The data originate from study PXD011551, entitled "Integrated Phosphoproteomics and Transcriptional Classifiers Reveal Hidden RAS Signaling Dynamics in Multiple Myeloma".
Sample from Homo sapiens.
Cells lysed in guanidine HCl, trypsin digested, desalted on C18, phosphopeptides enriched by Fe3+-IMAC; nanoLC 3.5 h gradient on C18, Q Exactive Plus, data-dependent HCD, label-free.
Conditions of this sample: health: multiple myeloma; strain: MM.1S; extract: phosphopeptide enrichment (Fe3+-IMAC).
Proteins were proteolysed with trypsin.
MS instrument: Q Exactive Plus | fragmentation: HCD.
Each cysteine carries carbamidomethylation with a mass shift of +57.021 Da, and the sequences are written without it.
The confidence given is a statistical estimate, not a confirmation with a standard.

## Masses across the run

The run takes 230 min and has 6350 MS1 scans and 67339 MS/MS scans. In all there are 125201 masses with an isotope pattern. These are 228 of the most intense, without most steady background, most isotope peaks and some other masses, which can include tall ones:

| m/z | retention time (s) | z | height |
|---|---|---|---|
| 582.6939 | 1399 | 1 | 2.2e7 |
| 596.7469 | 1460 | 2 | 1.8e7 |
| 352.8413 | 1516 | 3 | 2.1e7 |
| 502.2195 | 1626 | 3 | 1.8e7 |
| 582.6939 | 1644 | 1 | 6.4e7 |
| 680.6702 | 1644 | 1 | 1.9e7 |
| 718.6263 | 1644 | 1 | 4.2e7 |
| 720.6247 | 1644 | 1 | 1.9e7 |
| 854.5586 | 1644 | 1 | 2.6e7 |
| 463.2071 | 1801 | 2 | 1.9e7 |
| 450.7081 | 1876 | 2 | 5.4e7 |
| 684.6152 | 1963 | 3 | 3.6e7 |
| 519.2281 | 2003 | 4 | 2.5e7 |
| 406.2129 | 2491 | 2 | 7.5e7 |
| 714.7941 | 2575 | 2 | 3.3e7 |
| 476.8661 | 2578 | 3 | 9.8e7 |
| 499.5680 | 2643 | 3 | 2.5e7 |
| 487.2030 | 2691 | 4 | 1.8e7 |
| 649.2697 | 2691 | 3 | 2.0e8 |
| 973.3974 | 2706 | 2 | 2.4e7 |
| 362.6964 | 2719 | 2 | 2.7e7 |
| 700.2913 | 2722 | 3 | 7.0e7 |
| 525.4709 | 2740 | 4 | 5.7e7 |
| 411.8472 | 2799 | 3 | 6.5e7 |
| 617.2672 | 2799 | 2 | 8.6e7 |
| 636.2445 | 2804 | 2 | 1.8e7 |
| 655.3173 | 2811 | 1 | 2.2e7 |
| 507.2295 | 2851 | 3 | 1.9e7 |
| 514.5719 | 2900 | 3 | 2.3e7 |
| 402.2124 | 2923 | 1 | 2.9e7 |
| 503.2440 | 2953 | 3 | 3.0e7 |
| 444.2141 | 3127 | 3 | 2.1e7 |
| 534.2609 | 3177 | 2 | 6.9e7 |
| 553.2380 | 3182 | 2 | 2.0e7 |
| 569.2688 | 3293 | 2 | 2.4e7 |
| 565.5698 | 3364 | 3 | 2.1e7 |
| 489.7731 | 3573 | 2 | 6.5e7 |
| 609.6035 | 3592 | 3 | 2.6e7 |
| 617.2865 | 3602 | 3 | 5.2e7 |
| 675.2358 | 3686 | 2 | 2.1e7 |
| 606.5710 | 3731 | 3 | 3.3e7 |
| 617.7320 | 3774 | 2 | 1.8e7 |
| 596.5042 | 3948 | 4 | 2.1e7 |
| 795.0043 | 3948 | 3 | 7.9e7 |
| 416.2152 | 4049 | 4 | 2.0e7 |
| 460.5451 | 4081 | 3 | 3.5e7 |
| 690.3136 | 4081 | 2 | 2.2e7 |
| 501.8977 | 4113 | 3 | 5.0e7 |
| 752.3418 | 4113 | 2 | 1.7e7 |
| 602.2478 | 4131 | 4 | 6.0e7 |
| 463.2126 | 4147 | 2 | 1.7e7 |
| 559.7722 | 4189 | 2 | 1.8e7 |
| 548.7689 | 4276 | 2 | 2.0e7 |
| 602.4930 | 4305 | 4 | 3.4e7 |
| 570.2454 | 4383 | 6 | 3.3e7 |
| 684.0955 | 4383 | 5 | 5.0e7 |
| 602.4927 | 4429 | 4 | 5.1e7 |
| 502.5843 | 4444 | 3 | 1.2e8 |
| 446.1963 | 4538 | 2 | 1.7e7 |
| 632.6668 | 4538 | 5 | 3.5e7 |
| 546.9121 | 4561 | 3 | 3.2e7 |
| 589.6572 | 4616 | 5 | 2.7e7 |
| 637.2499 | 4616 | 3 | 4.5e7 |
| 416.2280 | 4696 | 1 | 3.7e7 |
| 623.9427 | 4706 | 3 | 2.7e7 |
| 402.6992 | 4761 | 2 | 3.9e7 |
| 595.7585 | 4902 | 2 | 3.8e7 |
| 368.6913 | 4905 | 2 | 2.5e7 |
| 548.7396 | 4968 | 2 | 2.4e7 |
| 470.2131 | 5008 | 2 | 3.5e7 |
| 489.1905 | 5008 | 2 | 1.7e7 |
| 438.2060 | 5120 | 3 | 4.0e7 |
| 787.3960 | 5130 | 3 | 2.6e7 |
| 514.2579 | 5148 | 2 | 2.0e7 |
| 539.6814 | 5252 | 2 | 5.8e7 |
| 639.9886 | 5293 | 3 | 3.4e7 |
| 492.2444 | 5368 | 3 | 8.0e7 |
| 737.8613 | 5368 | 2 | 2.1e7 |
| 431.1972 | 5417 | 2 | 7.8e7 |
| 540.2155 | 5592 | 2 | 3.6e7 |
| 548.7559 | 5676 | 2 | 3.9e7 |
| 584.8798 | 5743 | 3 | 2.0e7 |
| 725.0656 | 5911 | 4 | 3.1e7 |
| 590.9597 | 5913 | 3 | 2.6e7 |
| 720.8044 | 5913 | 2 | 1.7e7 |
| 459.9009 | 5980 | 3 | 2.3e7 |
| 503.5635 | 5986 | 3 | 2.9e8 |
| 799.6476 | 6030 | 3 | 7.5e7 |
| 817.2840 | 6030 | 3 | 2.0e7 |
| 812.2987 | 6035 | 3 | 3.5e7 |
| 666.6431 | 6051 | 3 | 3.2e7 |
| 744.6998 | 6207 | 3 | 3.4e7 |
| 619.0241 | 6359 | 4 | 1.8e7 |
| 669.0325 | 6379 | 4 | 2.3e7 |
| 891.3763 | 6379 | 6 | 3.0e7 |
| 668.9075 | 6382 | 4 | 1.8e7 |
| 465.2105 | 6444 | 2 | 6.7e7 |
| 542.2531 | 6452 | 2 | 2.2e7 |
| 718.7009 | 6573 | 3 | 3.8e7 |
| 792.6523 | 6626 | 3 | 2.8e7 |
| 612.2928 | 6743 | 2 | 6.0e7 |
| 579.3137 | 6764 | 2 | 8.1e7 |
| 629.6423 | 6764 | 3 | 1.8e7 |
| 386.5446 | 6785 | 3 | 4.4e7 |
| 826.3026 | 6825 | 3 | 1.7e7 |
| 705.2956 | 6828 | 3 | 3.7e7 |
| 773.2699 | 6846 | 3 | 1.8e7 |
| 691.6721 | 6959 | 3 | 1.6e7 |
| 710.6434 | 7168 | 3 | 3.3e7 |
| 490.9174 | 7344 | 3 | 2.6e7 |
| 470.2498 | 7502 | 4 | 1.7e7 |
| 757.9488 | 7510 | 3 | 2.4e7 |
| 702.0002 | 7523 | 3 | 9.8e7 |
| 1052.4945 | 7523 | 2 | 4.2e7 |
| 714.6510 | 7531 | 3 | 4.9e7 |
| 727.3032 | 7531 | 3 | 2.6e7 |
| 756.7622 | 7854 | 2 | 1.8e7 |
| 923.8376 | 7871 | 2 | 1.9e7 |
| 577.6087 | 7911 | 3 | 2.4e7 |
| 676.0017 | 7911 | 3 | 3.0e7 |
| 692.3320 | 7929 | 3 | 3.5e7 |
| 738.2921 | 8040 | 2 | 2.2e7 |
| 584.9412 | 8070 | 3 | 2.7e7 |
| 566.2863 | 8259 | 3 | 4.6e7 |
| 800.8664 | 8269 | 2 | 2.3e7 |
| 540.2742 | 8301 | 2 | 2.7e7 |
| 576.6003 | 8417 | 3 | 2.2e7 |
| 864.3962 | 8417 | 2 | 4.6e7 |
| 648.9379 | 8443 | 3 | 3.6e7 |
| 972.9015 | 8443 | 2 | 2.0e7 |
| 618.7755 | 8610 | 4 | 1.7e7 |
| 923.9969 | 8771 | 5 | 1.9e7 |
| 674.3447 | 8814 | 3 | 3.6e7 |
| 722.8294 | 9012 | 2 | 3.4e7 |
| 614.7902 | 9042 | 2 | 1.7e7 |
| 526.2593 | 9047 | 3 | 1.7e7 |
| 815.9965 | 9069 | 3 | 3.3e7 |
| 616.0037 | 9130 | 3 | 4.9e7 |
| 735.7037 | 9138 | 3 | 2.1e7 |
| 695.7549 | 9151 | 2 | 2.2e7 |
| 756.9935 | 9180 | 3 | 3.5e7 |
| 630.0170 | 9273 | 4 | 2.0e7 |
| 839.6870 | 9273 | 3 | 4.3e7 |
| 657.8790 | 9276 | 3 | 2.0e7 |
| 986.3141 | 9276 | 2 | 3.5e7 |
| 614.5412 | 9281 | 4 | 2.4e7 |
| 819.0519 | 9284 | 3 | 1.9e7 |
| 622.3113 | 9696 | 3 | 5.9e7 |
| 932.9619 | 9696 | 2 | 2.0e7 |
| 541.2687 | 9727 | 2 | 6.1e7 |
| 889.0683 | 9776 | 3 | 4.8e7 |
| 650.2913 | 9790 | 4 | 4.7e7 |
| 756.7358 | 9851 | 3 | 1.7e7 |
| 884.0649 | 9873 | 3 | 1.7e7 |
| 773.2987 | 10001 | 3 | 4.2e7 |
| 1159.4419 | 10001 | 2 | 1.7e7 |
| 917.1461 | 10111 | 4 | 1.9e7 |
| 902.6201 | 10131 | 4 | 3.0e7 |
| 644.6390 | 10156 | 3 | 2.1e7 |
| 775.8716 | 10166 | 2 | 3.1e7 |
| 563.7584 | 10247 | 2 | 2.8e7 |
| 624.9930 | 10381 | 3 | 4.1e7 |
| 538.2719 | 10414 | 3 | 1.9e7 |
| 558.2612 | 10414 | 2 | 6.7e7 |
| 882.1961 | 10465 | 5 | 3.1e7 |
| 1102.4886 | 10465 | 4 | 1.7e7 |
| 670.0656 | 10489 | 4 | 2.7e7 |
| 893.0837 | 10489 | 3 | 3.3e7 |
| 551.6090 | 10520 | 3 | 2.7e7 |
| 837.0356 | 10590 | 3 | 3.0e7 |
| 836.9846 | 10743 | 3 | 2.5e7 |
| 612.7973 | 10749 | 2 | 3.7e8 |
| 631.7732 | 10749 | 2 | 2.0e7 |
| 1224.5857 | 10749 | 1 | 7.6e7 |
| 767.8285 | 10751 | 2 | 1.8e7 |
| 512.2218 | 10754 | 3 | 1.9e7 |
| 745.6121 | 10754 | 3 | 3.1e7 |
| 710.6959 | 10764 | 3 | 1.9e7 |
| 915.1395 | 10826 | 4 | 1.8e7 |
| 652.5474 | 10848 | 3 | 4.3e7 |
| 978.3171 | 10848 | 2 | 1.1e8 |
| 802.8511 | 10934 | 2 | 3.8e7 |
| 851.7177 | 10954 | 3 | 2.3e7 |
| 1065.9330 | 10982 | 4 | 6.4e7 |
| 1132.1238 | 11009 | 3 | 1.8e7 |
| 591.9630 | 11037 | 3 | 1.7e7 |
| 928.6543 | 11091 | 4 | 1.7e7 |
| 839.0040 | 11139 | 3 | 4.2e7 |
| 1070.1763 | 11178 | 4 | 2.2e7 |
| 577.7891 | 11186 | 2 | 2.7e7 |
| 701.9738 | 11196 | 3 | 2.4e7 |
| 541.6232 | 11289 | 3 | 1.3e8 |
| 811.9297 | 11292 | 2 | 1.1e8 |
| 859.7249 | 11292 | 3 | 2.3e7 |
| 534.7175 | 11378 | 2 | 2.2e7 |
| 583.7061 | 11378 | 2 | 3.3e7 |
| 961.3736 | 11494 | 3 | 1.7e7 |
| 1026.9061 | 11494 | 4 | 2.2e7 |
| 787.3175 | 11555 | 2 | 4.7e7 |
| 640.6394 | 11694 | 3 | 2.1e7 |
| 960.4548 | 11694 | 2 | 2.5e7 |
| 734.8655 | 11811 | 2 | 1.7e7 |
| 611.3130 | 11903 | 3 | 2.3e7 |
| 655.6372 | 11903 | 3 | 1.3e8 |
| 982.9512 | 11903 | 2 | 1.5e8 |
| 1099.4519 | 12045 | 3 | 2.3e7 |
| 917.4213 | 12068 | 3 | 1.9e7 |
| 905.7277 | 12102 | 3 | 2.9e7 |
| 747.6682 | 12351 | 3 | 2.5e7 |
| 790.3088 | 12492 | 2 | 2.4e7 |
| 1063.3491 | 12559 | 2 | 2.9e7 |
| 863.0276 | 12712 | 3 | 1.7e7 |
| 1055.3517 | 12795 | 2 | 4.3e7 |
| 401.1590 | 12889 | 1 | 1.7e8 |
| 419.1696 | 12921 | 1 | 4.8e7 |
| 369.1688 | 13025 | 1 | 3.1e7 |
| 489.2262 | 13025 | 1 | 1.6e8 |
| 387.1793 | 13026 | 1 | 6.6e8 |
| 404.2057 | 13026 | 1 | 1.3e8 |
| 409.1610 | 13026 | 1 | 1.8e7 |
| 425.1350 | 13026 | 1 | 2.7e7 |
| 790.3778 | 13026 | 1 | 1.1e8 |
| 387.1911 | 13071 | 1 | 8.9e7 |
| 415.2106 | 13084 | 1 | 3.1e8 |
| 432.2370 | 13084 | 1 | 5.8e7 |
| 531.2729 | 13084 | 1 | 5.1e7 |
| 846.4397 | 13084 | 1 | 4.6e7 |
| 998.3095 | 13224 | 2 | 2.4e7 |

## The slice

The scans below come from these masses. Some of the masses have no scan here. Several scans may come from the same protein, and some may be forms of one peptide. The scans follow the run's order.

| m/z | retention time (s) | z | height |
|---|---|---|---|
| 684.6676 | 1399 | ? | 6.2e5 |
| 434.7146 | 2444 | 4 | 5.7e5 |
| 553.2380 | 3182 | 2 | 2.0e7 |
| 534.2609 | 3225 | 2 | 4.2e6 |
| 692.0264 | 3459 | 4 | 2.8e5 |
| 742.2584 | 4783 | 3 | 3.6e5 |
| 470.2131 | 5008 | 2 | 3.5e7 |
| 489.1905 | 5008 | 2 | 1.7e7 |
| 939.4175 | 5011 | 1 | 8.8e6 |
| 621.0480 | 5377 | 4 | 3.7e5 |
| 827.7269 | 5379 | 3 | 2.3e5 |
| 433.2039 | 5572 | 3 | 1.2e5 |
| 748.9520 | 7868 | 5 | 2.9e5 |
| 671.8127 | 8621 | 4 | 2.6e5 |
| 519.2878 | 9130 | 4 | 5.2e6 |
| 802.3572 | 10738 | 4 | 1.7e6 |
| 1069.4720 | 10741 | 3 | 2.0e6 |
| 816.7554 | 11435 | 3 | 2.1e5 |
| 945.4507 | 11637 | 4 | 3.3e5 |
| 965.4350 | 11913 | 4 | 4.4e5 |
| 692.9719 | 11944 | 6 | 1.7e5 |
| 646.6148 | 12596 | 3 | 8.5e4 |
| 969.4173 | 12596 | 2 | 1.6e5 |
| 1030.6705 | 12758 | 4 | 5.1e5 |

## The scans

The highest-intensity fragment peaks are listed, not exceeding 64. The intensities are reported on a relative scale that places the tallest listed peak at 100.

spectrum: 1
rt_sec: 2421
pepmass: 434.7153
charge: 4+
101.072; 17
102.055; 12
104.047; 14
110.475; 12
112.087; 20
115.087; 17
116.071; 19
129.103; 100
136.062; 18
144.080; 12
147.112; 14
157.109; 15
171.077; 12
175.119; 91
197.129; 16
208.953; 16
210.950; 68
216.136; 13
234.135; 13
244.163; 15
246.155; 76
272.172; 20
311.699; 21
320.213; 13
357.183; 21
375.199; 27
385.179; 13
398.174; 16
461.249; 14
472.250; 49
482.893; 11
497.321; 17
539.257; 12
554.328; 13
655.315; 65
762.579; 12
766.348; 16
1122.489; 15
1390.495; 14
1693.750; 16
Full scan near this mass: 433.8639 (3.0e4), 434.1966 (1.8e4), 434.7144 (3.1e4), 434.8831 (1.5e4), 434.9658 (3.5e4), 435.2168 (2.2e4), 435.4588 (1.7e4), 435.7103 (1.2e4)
Putative IDs: {"KKEPAITSQNS[+79.9663]PEAR": "98%"}
From: Transcription elongation factor A protein 1 (TCEA1, P23193)
Fragment ions: y1 at 175.119, y2 at 246.155, y3 at 375.199, y4 at 472.250, b2(2+) at 129.103, b5 at 554.328, y1-H2O at 157.109, y3-H2O at 357.183, y6-H3PO4 at 655.315, Imm-Q at 101.072, Imm-E at 102.055, Imm-R-NH3 at 112.087

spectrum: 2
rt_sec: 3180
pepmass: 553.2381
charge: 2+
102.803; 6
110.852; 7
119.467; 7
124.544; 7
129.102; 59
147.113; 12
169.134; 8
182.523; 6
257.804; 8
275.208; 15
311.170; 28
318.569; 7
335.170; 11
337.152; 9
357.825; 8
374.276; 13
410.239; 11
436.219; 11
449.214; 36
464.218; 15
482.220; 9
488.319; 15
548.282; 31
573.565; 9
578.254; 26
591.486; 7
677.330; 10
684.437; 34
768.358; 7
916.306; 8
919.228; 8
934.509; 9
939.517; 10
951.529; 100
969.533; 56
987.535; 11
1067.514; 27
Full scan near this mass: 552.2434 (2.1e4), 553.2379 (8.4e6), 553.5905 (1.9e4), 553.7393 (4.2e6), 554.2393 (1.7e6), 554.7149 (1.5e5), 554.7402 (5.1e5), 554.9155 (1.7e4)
Putative IDs: {"S[+79.9663]SS[+79.9663]PVNVKK": "35%", "SS[+79.9663]S[+79.9663]PVNVKK": "30%", "S[+79.9663]S[+79.9663]SPVNVKK": "25%"}
These differ only in where the modification sits.
From: Heterogeneous nuclear ribonucleoprotein U (HNRNPU, Q00839)
Fragment ions (first sequence): y1 at 147.113, y2 at 275.208, y3 at 374.276, y4 at 488.319, y6 at 684.437, y1-H2O at 129.102

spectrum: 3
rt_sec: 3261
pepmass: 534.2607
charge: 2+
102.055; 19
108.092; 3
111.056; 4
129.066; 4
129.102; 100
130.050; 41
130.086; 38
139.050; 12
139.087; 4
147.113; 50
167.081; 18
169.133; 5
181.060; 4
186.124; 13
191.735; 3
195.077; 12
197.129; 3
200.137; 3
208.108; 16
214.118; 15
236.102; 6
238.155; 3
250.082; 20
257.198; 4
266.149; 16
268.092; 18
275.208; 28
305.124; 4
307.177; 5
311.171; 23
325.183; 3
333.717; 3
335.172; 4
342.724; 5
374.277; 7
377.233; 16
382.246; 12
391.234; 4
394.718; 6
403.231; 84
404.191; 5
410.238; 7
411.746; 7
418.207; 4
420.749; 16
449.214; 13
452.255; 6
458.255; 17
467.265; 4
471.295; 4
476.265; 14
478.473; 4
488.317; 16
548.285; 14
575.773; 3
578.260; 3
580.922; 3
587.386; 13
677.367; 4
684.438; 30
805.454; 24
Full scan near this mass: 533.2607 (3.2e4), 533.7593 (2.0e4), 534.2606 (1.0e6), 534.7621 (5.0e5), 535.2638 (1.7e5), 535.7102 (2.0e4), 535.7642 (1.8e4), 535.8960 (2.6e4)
Putative IDs: {"[+42.0106]-SSS[+79.9663]PVNVKK": "98%"}
From: Heterogeneous nuclear ribonucleoprotein U (HNRNPU, Q00839)
Fragment ions: y1 at 147.113, y2 at 275.208, y3 at 374.277, y4 at 488.317, y5 at 587.386, y6 at 684.438, y6(2+) at 342.724, b1 at 130.050, y1-H2O at 129.102, y1-NH3 at 130.086, y2-H2O at 257.198, y4-NH3 at 471.295, y7-H3PO4(2+) at 377.233, y8-H3PO4(2+) at 420.749, a1 at 102.055, internal-PVN at 311.171, internal-PVNV at 410.238

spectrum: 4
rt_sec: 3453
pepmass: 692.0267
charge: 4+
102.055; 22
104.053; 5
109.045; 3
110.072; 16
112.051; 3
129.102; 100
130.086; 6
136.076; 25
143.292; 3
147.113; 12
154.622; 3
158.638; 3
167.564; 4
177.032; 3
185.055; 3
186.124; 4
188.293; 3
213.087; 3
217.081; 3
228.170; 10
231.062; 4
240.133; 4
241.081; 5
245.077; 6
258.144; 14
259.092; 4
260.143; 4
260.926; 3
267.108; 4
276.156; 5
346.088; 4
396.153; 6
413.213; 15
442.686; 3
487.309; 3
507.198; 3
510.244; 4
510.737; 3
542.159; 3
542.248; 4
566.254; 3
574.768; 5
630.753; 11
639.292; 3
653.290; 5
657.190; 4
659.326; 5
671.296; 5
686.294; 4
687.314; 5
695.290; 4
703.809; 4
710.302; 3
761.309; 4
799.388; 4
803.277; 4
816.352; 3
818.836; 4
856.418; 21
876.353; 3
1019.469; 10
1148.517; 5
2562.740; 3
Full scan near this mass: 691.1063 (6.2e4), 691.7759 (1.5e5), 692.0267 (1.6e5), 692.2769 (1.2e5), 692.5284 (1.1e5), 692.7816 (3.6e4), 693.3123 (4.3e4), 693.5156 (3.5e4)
Putative IDs: {"KEEDTAQAEEEEPFQ[+0.9840]DGTYDCSVS": "25%", "KEEDTAQAEEEEPFQDGTYDCSVS selected as M+1": "10%"}
Deamidation and a 13C precursor both add about 1 Da.
From: Guanine nucleotide exchange factor subunit RIC1 (RIC1, Q4ADV7), if the peptide is right
Fragment ions (first sequence): b2 at 258.144, b10(2+) at 566.254, b11(2+) at 630.753, b12(2+) at 695.290, b2-H2O at 240.133, b12-H2O(2+) at 686.294, Imm-E at 102.055, Imm-Y at 136.076

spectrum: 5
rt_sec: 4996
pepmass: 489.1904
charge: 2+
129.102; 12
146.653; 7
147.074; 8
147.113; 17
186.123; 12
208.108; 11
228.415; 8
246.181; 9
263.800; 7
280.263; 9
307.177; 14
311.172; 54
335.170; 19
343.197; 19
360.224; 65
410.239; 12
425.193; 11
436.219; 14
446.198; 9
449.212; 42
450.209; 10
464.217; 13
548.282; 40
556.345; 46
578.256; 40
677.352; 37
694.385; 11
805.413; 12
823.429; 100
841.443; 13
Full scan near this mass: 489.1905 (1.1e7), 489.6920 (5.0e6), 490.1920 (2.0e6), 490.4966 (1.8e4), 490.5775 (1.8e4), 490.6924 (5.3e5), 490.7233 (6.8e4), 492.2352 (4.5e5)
Putative IDs: {"SS[+79.9663]S[+79.9663]PVNVK": "50%", "S[+79.9663]SS[+79.9663]PVNVK": "35%", "S[+79.9663]S[+79.9663]SPVNVK": "10%"}
These differ only in where the modification sits.
From: Heterogeneous nuclear ribonucleoprotein U (HNRNPU, Q00839)
Fragment ions (first sequence): y1 at 147.113, y2 at 246.181, y3 at 360.224, y5 at 556.345, y1-H2O at 129.102, y3-NH3 at 343.197, internal-PVN at 311.172, internal-PVNV at 410.239

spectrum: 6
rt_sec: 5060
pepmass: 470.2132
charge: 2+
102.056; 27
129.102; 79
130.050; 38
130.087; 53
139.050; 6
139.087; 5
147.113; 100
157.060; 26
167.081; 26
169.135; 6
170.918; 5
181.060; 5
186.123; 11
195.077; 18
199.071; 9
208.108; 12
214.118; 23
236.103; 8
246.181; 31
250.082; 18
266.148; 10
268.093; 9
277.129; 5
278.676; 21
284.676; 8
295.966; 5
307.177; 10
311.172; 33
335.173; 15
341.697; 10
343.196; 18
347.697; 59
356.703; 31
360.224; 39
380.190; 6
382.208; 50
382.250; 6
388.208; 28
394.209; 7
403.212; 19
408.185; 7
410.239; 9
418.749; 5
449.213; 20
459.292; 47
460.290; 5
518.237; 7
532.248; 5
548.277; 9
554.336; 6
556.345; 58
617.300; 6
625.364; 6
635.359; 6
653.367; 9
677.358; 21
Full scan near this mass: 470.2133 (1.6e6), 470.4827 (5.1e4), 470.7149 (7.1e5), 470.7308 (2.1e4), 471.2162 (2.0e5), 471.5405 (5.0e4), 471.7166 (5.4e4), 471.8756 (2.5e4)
Against scan 3, the neutral mass is about 128.10 Da lighter. The peaks in common include that scan's b1 and y1. Shifted by that mass, divided by the ion's charge: scan 3's y3 to 246.181 (y2 here), y4 to 360.224 (y3 here), y5 to 459.292 (y4 here), y6 to 556.345 (y5 here), y6(2+) to 278.676 (y5(2+) here).
Putative IDs: {"[+42.0106]-SSS[+79.9663]PVNVK": "85%", "[+42.0106]-SS[+79.9663]SPVNVK": "10%"}
These differ only in where the modification sits.
From: Heterogeneous nuclear ribonucleoprotein U (HNRNPU, Q00839)
Fragment ions (first sequence): y1 at 147.113, y2 at 246.181, y3 at 360.224, y4 at 459.292, y5 at 556.345, y5(2+) at 278.676, b1 at 130.050, y1-H2O at 129.102, y1-NH3 at 130.087, y3-NH3 at 343.196, y6-H3PO4 at 625.364, y7-H3PO4(2+) at 356.703, b2-H2O at 199.071, a1 at 102.056, internal-VN-CO at 186.123, internal-VN at 214.118, internal-PVN at 311.172, internal-PVNV at 410.239

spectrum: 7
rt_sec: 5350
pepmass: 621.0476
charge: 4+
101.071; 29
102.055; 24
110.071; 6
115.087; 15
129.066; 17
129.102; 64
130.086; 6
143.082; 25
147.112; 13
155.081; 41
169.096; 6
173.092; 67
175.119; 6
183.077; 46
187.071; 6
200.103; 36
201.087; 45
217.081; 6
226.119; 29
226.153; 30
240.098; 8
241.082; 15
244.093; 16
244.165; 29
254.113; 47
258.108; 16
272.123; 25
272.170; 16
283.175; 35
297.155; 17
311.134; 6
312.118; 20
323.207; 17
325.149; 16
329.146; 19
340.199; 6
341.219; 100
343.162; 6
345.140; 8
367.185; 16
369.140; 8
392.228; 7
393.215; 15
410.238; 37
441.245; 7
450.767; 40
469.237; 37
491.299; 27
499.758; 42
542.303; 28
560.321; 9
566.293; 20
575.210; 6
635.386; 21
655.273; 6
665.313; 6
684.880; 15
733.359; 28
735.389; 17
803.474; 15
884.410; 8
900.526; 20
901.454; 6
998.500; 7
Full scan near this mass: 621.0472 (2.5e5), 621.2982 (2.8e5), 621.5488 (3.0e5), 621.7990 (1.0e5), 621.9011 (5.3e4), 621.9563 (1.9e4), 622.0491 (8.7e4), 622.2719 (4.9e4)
Putative IDs: {"EAAAQEAGADTPGKGEPPAPKS[+79.9663]PPK": "90%"}
From: Formin-like protein 1 (FMNL1, O95466)
Fragment ions: y1 at 147.112, y2 at 244.165, y3 at 341.219, y6 at 733.359, y6(2+) at 367.185, y8 at 901.454, y9 at 998.500, y9(2+) at 499.758, b2 at 201.087, b3 at 272.123, b4 at 343.162, y1-H2O at 129.102, y1-NH3 at 130.086, y2-H2O at 226.153, y3-H2O at 323.207, y4-H3PO4 at 410.238, y6-H3PO4 at 635.386, y8-H3PO4 at 803.474, y9-H3PO4 at 900.526, y9-H3PO4(2+) at 450.767, y14-H3PO4(2+) at 684.880, b2-H2O at 183.077, b3-H2O at 254.113, b4-H2O at 325.149, a1 at 102.055, a2 at 173.092, internal-AA-CO at 115.087, internal-AG at 129.066, internal-AA at 143.082, internal-PG at 155.081, internal-PA at 169.096, internal-AD at 187.071, internal-AQ at 200.103, internal-DT at 217.081, internal-QE-H2O at 240.098, internal-GAD at 244.093, internal-QE at 258.108, internal-PGK at 283.175, internal-AQE-H2O at 311.134, internal-AQE at 329.146, internal-PGKG at 340.199, internal-GADT at 345.140, internal-PGKGE at 469.237, internal-PPAPK at 491.299, internal-PGKGEP at 566.293, Imm-Q at 101.071

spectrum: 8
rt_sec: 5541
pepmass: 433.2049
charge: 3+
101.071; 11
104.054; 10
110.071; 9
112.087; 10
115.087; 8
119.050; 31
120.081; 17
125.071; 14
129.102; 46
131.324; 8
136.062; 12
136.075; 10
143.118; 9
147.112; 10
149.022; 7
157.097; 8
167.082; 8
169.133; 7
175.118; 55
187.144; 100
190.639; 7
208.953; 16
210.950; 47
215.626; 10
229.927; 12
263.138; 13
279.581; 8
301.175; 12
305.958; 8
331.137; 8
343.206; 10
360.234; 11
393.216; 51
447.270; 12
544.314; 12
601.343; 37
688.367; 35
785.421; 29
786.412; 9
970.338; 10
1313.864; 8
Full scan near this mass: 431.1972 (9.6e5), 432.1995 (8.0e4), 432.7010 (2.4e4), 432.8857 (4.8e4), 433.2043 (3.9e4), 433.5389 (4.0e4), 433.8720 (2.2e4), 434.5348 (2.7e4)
Putative IDs: {"T[+79.9663]LSMPSGPSGKR": "55%", "TLS[+79.9663]MPSGPSGKR": "45%"}
These differ only in where the modification sits.
From: Guanine nucleotide exchange factor subunit RIC1 (RIC1, Q4ADV7)
Fragment ions (first sequence): y1 at 175.118, y3 at 360.234, y4 at 447.270, y5 at 544.314, y6 at 601.343, y6(2+) at 301.175, y7 at 688.367, y8 at 785.421, y8(2+) at 393.216, y3-NH3 at 343.206, y4-NH3(2+) at 215.626, Imm-M at 104.054, Imm-R-NH3 at 112.087

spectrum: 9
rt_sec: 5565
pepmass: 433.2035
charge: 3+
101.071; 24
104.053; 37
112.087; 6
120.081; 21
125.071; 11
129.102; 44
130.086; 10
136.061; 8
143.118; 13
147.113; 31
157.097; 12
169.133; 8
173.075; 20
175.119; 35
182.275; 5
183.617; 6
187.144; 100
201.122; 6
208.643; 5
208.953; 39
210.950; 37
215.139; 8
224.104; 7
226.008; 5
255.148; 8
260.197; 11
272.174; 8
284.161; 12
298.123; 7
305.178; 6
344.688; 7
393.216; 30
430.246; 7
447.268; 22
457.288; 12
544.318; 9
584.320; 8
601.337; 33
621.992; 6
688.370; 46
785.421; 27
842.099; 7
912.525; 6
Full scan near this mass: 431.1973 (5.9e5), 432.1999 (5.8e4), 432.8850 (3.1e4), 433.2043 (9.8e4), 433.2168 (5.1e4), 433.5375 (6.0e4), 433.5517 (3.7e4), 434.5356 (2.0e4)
Putative IDs: {"TLS[+79.9663]MPSGPSGKR": "90%", "T[+79.9663]LSMPSGPSGKR": "10%"}
These differ only in where the modification sits.
From: Guanine nucleotide exchange factor subunit RIC1 (RIC1, Q4ADV7)
Fragment ions (first sequence): y1 at 175.119, y4 at 447.268, y5 at 544.318, y6 at 601.337, y7 at 688.370, y7(2+) at 344.688, y8 at 785.421, y8(2+) at 393.216, b2 at 215.139, y4-NH3 at 430.246, y6-NH3 at 584.320, b3-H3PO4 at 284.161, a2 at 187.144, Imm-M at 104.053, Imm-R-NH3 at 112.087

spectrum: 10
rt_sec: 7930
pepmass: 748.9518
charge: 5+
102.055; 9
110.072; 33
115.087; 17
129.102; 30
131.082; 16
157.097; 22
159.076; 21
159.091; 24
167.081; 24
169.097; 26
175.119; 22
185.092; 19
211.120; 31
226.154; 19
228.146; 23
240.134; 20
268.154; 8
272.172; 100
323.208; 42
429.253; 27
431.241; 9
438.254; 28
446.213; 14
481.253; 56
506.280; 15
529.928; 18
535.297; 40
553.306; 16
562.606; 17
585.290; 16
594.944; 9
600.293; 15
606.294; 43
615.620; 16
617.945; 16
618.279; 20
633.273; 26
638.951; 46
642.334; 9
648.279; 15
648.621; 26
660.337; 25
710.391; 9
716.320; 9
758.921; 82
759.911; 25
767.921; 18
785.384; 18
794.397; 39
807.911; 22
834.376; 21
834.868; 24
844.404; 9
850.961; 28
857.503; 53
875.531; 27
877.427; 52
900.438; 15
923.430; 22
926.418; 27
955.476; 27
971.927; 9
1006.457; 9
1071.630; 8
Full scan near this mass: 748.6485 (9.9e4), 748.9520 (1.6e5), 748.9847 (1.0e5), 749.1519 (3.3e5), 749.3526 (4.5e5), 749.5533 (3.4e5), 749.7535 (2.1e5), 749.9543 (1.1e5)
Putative IDs: {"ARPSS[+79.9663]PSTSWHRPASPCPSPGPGHTLPPKPPS[+79.9663]PR": "60%", "ARPS[+79.9663]SPSTSWHRPASPCPSPGPGHTLPPKPPS[+79.9663]PR": "20%", "ARPSSPSTSWHRPAS[+79.9663]PCPSPGPGHTLPPKPPS[+79.9663]PR": "5%"}
These differ only in where the modification sits.
From: MAP7 domain-containing protein 1 (MAP7D1, Q3KQU3)
Fragment ions (first sequence): y1 at 175.119, y2 at 272.172, y5 at 633.273, y8 at 955.476, y15(2+) at 807.911, b2 at 228.146, b16(3+) at 594.944, b17(2+) at 971.927, b17(3+) at 648.279, y5-H3PO4 at 535.297, y5-H3PO4(2+) at 268.154, y8-H3PO4 at 857.503, y8-H3PO4(2+) at 429.253, y10-H3PO4 at 1071.630, y14-H3PO4(2+) at 710.391, y15-H3PO4(2+) at 758.921, y17-H3PO4(2+) at 850.961, b2-NH3 at 211.120, b5-H3PO4 at 481.253, b15-H3PO4(2+) at 794.397, b15-H2O(2+) at 834.376, b15-NH3(2+) at 834.868, internal-AS-CO at 131.082, internal-PS-CO at 157.097, internal-AS at 159.076, internal-PS-H2O at 167.081, internal-PA at 169.097, internal-PS at 185.092, internal-PK at 226.154, internal-PPK at 323.208, internal-PGPGH at 446.213, Imm-H at 110.072, Imm-W at 159.091

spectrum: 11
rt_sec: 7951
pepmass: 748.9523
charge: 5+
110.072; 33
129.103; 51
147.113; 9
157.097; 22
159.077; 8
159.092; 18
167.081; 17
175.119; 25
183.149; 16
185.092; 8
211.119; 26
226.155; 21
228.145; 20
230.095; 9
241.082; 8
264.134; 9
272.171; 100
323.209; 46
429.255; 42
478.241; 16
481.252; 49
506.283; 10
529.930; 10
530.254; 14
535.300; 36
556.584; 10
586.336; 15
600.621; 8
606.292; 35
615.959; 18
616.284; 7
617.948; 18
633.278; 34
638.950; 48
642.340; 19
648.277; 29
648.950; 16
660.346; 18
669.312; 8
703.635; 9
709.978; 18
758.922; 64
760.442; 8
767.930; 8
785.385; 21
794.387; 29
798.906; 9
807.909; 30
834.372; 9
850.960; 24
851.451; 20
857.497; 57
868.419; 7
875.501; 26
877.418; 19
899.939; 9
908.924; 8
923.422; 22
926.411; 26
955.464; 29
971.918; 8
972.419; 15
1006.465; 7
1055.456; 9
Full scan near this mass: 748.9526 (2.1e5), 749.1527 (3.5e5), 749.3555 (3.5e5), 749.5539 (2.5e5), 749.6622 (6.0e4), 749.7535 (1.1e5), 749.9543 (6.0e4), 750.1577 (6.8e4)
Putative IDs: {"ARPSS[+79.9663]PSTSWHRPASPCPSPGPGHTLPPKPPS[+79.9663]PR": "60%", "ARPS[+79.9663]SPSTSWHRPASPCPSPGPGHTLPPKPPS[+79.9663]PR": "20%"}
These differ only in where the modification sits.
From: MAP7 domain-containing protein 1 (MAP7D1, Q3KQU3), if the peptide is right
Fragment ions (first sequence): y1 at 175.119, y2 at 272.171, y5 at 633.278, y8 at 955.464, y8(2+) at 478.241, y15(2+) at 807.909, y17(2+) at 899.939, b2 at 228.145, b17(2+) at 971.918, b17(3+) at 648.277, y5-H3PO4 at 535.300, y7-H3PO4 at 760.442, y8-H3PO4 at 857.497, y8-H3PO4(2+) at 429.255, y15-H3PO4(2+) at 758.922, y15-H2O(2+) at 798.906, y17-H3PO4(2+) at 850.960, b2-NH3 at 211.119, b5-H3PO4 at 481.252, b15-H3PO4(2+) at 794.387, b15-H2O(2+) at 834.372, b19-NH3(2+) at 1055.456, internal-PS-CO at 157.097, internal-AS at 159.077, internal-PS-H2O at 167.081, internal-PS at 185.092, internal-PK at 226.155, internal-PPK at 323.209, Imm-H at 110.072, Imm-W at 159.092, b17(2+) 13C at 972.419

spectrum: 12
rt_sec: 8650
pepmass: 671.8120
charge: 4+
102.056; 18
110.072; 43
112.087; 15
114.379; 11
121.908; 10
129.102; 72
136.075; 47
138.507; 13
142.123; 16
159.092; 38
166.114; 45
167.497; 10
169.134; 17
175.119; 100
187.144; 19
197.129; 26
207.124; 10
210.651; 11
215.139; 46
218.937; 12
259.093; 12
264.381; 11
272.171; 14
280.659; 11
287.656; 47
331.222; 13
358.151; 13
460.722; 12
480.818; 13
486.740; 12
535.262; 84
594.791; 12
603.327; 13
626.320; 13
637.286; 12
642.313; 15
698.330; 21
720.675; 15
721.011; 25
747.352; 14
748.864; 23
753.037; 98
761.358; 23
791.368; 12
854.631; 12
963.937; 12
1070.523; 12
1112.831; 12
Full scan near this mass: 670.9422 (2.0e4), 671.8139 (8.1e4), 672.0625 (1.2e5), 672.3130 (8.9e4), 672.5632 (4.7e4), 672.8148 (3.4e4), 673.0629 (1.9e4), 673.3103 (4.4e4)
Putative IDs: {"LTDPHRAPSDTGSLS[+79.9663]PPWDQDRR": "85%"}
From: Melanoma inhibitory activity protein 2 (MIA2, Q96PC5)
Fragment ions: y1 at 175.119, y2 at 331.222, y2(2+) at 166.114, y4(2+) at 287.656, y7(2+) at 486.740, y8(2+) at 535.262, b2 at 215.139, y10-H3PO4(2+) at 626.320, y13-H3PO4(2+) at 748.864, b2-H2O at 197.129, a2 at 187.144, Imm-H at 110.072, Imm-R-NH3 at 112.087, Imm-W at 159.092

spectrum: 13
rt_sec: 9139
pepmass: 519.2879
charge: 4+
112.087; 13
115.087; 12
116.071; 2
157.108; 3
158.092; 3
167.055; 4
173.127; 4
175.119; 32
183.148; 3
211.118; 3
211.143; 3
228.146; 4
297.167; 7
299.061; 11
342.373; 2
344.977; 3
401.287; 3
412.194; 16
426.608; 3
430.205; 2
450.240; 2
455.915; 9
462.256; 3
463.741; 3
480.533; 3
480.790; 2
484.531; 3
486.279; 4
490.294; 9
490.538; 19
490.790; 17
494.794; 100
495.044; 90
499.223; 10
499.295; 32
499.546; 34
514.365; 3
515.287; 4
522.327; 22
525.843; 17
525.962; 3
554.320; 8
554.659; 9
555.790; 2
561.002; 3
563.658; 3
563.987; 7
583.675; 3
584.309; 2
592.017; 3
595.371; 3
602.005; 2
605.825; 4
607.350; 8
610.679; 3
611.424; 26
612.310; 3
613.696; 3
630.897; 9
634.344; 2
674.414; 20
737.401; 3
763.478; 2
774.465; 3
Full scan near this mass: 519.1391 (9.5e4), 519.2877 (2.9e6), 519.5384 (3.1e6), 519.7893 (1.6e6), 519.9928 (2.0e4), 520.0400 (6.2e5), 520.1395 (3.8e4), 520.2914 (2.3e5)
Putative IDs: {"RAS[+79.9663]DSLSARPSVRPLLLR": "60%", "RASDS[+79.9663]LSARPSVRPLLLR": "30%", "RASDSLS[+79.9663]ARPSVRPLLLR": "5%"}
These differ only in where the modification sits.
From: Phospholipid-transporting ATPase IG (ATP11C, Q8NB49)
Fragment ions (first sequence): y1 at 175.119, y3 at 401.287, y5 at 611.424, y9(2+) at 525.843, y11(3+) at 426.608, y14(3+) at 522.327, b2 at 228.146, y1-H2O at 157.108, y1-NH3 at 158.092, y11-NH3(2+) at 630.897, y12-NH3(2+) at 674.414, b2-NH3 at 211.118, b3-H3PO4 at 297.167, b4-H3PO4 at 412.194, b5-H3PO4 at 499.223, b6-H3PO4 at 612.310, b9-H3PO4(2+) at 463.741, b11-H3PO4(2+) at 555.790, parent-H3PO4(4+) at 494.794, internal-PL-CO at 183.148, internal-PL at 211.143, Imm-R-NH3 at 112.087, parent-H3PO4(4+) 13C at 495.044

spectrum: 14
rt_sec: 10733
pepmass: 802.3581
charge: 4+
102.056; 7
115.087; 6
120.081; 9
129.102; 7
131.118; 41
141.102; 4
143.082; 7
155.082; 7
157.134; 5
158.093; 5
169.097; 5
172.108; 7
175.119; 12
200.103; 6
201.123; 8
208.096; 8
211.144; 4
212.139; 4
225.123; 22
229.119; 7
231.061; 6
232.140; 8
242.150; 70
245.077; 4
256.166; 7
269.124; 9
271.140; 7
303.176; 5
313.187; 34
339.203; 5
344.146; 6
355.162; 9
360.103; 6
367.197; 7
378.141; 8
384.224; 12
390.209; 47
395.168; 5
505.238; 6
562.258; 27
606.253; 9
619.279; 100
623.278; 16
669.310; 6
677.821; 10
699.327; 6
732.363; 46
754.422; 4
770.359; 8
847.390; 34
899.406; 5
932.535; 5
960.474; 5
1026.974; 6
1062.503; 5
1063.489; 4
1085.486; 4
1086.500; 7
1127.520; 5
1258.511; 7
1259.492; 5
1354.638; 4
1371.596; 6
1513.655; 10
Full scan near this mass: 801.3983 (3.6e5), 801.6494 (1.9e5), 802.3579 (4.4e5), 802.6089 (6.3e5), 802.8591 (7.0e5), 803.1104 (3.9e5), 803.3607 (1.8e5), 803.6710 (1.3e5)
Putative IDs: {"LQAALDDEEAGGRPAMEPGNGS[+79.9663]LDLGGDSAGR": "99%"}
From: Heterogeneous nuclear ribonucleoprotein U (HNRNPU, Q00839)
Fragment ions: y1 at 175.119, y2 at 232.140, y3 at 303.176, y4 at 390.209, y5 at 505.238, y6 at 562.258, y7 at 619.279, y8 at 732.363, y9 at 847.390, y10 at 960.474, b2 at 242.150, b3 at 313.187, b4 at 384.224, y1-NH3 at 158.093, y15-H3PO4 at 1354.638, y15-H3PO4(2+) at 677.821, y22-H3PO4(2+) at 1026.974, y23-H3PO4(2+) at 1062.503, b2-NH3 at 225.123, b4-NH3 at 367.197, internal-AA-CO at 115.087, internal-PA-CO at 141.102, internal-AA at 143.082, internal-PG at 155.082, internal-PA at 169.097, internal-QA-CO at 172.108, internal-QA at 200.103, internal-LD-CO at 201.123, internal-LD at 229.119, internal-DD at 231.061, internal-DE at 245.077, internal-AAL at 256.166, internal-PGN at 269.124, internal-QAA at 271.140, internal-LDD at 344.146, internal-DDE at 360.103, Imm-E at 102.056

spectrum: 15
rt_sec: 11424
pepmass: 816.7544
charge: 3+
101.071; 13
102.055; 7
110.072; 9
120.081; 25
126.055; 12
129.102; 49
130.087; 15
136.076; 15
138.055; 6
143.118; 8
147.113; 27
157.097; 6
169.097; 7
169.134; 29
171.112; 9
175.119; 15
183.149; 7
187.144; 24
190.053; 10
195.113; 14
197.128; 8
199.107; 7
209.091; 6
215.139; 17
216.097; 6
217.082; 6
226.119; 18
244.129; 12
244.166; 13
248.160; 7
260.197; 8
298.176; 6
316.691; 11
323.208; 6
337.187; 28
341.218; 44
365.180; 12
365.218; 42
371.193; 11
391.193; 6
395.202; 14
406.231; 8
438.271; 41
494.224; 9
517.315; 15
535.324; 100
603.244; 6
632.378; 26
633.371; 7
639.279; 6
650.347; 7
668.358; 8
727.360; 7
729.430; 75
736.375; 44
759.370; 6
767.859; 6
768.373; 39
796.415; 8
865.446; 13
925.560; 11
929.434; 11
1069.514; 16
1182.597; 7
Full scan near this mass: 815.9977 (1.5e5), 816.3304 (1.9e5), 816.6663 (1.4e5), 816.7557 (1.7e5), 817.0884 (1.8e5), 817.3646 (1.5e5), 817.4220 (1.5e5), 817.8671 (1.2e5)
Putative IDs: {"TLSSPSLQTDGIAAT[+79.9663]PVPPPPPPK": "60%", "TLSS[+79.9663]PSLQTDGIAATPVPPPPPPK": "20%", "TLS[+79.9663]SPSLQTDGIAATPVPPPPPPK": "5%"}
These differ only in where the modification sits.
From: Dedicator of cytokinesis protein 5 (DOCK5, Q9H7D0)
Fragment ions (first sequence): y1 at 147.113, y2 at 244.166, y3 at 341.218, y3(2+) at 171.112, y4 at 438.271, y5 at 535.324, y6 at 632.378, y6(2+) at 316.691, y7 at 729.430, y7(2+) at 365.218, b2 at 215.139, y1-H2O at 129.102, y1-NH3 at 130.087, y3-H2O at 323.208, b2-H2O at 197.128, b4-H2O at 371.193, b7-H2O at 668.358, b8-H2O at 796.415, b11-H2O at 1069.514, b12-H2O at 1182.597, a2 at 187.144, internal-PP at 195.113, internal-TD at 217.082, internal-PSL at 298.176, Imm-Q at 101.071

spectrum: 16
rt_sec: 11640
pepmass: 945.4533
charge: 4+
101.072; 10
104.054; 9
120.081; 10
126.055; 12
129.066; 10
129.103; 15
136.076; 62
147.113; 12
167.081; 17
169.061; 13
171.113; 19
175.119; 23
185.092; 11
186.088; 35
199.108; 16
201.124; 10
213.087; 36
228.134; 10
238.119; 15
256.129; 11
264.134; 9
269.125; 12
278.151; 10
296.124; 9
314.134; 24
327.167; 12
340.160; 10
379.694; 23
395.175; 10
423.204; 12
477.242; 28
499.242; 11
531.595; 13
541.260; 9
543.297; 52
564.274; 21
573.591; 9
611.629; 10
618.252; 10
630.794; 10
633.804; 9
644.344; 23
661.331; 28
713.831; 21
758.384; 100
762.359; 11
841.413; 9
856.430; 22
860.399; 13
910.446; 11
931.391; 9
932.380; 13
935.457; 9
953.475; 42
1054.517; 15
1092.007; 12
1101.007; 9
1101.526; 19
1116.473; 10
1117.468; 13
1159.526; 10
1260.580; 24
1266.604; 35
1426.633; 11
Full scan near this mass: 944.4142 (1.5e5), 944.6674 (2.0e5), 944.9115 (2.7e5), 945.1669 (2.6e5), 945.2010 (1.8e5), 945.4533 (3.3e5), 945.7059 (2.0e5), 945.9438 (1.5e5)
Putative IDs: {"TPPEPRPSPEGDPS[+79.9663]PPPPPMSALVPDTPPDTPPAMK selected as M+2": "85%"}
From: MAP7 domain-containing protein 1 (MAP7D1, Q3KQU3)
Fragment ions: y1 at 147.113, y2 at 278.151, y5 at 543.297, y6 at 644.344, y8 at 856.430, y9 at 953.475, y9(2+) at 477.242, y10 at 1054.517, y12 at 1266.604, y12(2+) at 633.804, b2 at 199.108, b12 at 1260.580, b12(2+) at 630.794, y1-H2O at 129.103, y9-H2O at 935.457, b6-NH3 at 661.331, b7-NH3 at 758.384, b7-NH3(2+) at 379.694, b11-H2O(2+) at 564.274, b14-H3PO4(2+) at 713.831, b15-H3PO4(2+) at 762.359, a2 at 171.113, internal-PS-H2O at 167.081, internal-PS at 185.092, internal-DP at 213.087, internal-SPE-H2O at 296.124, internal-SPE at 314.134, internal-PPPM at 423.204, Imm-M at 104.054

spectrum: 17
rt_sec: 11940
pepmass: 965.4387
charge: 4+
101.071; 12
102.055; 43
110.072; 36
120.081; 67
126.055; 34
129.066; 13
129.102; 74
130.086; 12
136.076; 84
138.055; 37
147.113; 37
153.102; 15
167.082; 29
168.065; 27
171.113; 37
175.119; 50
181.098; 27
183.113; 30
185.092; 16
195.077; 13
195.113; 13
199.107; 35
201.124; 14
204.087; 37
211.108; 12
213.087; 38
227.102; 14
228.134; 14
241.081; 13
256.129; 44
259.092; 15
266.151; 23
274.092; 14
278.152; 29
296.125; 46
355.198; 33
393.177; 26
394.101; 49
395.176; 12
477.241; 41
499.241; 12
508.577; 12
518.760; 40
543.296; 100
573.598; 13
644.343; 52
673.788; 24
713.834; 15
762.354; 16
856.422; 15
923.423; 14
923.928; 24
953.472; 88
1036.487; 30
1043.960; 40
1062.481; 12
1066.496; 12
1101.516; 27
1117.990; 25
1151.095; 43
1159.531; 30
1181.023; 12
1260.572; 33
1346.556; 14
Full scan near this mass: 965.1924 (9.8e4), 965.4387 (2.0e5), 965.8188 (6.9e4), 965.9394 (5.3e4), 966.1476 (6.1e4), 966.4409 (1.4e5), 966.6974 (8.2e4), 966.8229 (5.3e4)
Putative IDs: {"TPPEPRPSPEGDPS[+79.9663]PPPPPMSALVPDT[+79.9663]PPDTPPAMK selected as M+2": "70%", "TPPEPRPS[+79.9663]PEGDPSPPPPPMSALVPDT[+79.9663]PPDTPPAMK selected as M+2": "15%"}
These differ only in where the modification sits.
From: MAP7 domain-containing protein 1 (MAP7D1, Q3KQU3)
Fragment ions (first sequence): y1 at 147.113, y2 at 278.152, y5 at 543.296, y6 at 644.343, y8 at 856.422, y9 at 953.472, y9(2+) at 477.241, y12 at 1346.556, y12(2+) at 673.788, b2 at 199.107, b12 at 1260.572, y1-H2O at 129.102, y1-NH3 at 130.086, y10-H3PO4(2+) at 518.760, b2-H2O at 181.098, b14-H3PO4(2+) at 713.834, b15-H3PO4(2+) at 762.354, a2 at 171.113, internal-PPA at 266.151, internal-PDT[+79.9663] at 394.101, Imm-E at 102.055

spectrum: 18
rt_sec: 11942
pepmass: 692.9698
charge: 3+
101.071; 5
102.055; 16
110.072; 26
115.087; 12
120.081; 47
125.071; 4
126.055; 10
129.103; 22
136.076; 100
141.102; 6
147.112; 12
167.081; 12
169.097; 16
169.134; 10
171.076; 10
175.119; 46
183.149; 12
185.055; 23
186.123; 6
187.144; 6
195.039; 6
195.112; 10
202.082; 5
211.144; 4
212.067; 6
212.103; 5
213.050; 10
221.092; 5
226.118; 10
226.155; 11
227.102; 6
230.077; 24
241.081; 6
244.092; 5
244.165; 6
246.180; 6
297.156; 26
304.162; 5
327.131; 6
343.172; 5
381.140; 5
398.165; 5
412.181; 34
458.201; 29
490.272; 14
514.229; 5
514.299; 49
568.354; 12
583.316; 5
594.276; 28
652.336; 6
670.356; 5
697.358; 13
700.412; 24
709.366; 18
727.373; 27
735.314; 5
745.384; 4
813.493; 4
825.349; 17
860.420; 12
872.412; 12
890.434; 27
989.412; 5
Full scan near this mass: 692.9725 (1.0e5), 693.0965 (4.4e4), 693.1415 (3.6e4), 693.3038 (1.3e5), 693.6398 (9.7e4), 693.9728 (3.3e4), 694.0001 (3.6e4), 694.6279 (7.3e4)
Putative IDs: {"DNPAQDFSTLYGSS[+79.9663]PLER": "95%", "DNPAQDFSTLYGS[+79.9663]SPLER": "5%"}
These differ only in where the modification sits.
From: Mediator of RNA polymerase II transcription subunit 1 (MED1, Q15648)
Fragment ions (first sequence): y1 at 175.119, y2 at 304.162, y4 at 514.299, y7 at 825.349, b2 at 230.077, b3 at 327.131, b4 at 398.165, y5-H3PO4 at 583.316, y6-H3PO4 at 670.356, y7-H3PO4 at 727.373, y8-H3PO4 at 890.434, b2-H2O at 212.067, b2-NH3 at 213.050, b4-NH3 at 381.140, a2 at 202.082, internal-PA-CO at 141.102, internal-PA at 169.097, internal-PL-CO at 183.149, internal-PL at 211.144, internal-NP at 212.103, internal-YG at 221.092, internal-QD at 244.092, internal-PAQ at 297.156, internal-PAQD at 412.181, Imm-Q at 101.071, Imm-E at 102.055, Imm-F at 120.081, Imm-Y at 136.076

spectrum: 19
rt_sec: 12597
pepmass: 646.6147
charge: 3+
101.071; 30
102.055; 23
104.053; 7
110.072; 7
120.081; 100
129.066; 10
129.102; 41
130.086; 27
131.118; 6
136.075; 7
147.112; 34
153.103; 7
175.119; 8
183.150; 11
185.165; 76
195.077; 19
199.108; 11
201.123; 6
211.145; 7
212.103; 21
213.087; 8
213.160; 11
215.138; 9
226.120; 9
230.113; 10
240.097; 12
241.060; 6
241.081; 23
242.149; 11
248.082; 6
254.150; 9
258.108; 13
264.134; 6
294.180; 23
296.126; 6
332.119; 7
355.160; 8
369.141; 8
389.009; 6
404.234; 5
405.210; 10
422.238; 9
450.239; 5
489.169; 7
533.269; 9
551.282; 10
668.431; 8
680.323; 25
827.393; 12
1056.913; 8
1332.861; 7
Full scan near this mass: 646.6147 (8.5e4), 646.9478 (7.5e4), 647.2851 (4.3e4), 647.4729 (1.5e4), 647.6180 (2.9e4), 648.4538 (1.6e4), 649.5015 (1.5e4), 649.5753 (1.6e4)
Putative IDs: {"VLQELDMS[+79.9663]DFEEQFK": "99%"}
From: Formin-like protein 1 (FMNL1, O95466)
Fragment ions: y1 at 147.112, y2 at 294.180, y3 at 422.238, y4 at 551.282, y5 at 680.323, y6 at 827.393, b2 at 213.160, y1-H2O at 129.102, y1-NH3 at 130.086, y3-NH3 at 405.210, y4-H2O at 533.269, a2 at 185.165, internal-QE-CO at 230.113, internal-QE-H2O at 240.097, internal-LQ at 242.149, internal-QE at 258.108, Imm-Q at 101.071, Imm-E at 102.055, Imm-M at 104.053, Imm-F at 120.081

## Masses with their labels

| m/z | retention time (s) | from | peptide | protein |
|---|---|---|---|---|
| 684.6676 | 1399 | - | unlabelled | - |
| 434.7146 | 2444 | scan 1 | KKEPAITSQNS[+79.9663]PEAR | TCEA1 |
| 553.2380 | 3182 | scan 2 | S[+79.9663]SS[+79.9663]PVNVKK (site uncertain) | HNRNPU |
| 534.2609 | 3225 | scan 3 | [+42.0106]-SSS[+79.9663]PVNVKK | HNRNPU |
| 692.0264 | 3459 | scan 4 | KEEDTAQAEEEEPFQ[+0.9840]DGTYDCSVS (only a guess) | RIC1, if the peptide is right |
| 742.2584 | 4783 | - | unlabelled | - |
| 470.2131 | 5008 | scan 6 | [+42.0106]-SSS[+79.9663]PVNVK (site uncertain) | HNRNPU |
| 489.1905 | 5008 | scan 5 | SS[+79.9663]S[+79.9663]PVNVK (site uncertain) | HNRNPU |
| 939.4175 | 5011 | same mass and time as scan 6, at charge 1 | [+42.0106]-SSS[+79.9663]PVNVK (site uncertain) | HNRNPU |
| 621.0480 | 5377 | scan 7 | EAAAQEAGADTPGKGEPPAPKS[+79.9663]PPK | FMNL1 |
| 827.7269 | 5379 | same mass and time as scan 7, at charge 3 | EAAAQEAGADTPGKGEPPAPKS[+79.9663]PPK | FMNL1 |
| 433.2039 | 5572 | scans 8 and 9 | TLS[+79.9663]MPSGPSGKR (site uncertain) | RIC1 |
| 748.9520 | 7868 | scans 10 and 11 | ARPSS[+79.9663]PSTSWHRPASPCPSPGPGHTLPPKPPS[+79.9663]PR (uncertain) | MAP7D1, if the peptide is right |
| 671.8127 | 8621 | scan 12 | LTDPHRAPSDTGSLS[+79.9663]PPWDQDRR | MIA2 |
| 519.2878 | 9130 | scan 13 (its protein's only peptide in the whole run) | RAS[+79.9663]DSLSARPSVRPLLLR (site uncertain) | ATP11C (rests on one peptide) |
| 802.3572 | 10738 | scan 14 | LQAALDDEEAGGRPAMEPGNGS[+79.9663]LDLGGDSAGR | HNRNPU |
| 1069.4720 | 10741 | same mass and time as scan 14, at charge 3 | LQAALDDEEAGGRPAMEPGNGS[+79.9663]LDLGGDSAGR | HNRNPU |
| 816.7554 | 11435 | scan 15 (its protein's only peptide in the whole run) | TLSSPSLQTDGIAAT[+79.9663]PVPPPPPPK (site uncertain) | DOCK5 (rests on one peptide) |
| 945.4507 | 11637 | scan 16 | TPPEPRPSPEGDPS[+79.9663]PPPPPMSALVPDTPPDTPPAMK selected as M+2 | MAP7D1 |
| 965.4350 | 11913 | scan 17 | TPPEPRPSPEGDPS[+79.9663]PPPPPMSALVPDT[+79.9663]PPDTPPAMK selected as M+2 (site uncertain) | MAP7D1 |
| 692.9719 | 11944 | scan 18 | DNPAQDFSTLYGSS[+79.9663]PLER (site uncertain) | MED1 |
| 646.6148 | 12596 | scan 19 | VLQELDMS[+79.9663]DFEEQFK | FMNL1 |
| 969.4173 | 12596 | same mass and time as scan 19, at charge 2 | VLQELDMS[+79.9663]DFEEQFK | FMNL1 |
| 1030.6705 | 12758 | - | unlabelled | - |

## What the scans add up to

- Scans 2, 3, 5, 6 and 14: 3 peptides of Heterogeneous nuclear ribonucleoprotein U (HNRNPU, Q00839). These scans cover residues 2-10 and 38-69 of its 825 residues.
- Scans 7 and 19: 2 peptides of Formin-like protein 1 (FMNL1, O95466). These scans cover residues 668-682 and 1010-1034 of its 1100 residues.
- Scans 10, 16 and 17: 2 peptides of MAP7 domain-containing protein 1 (MAP7D1, Q3KQU3). These scans cover residues 21-56 and 465-498 of its 841 residues. Scan 11 may belong here too.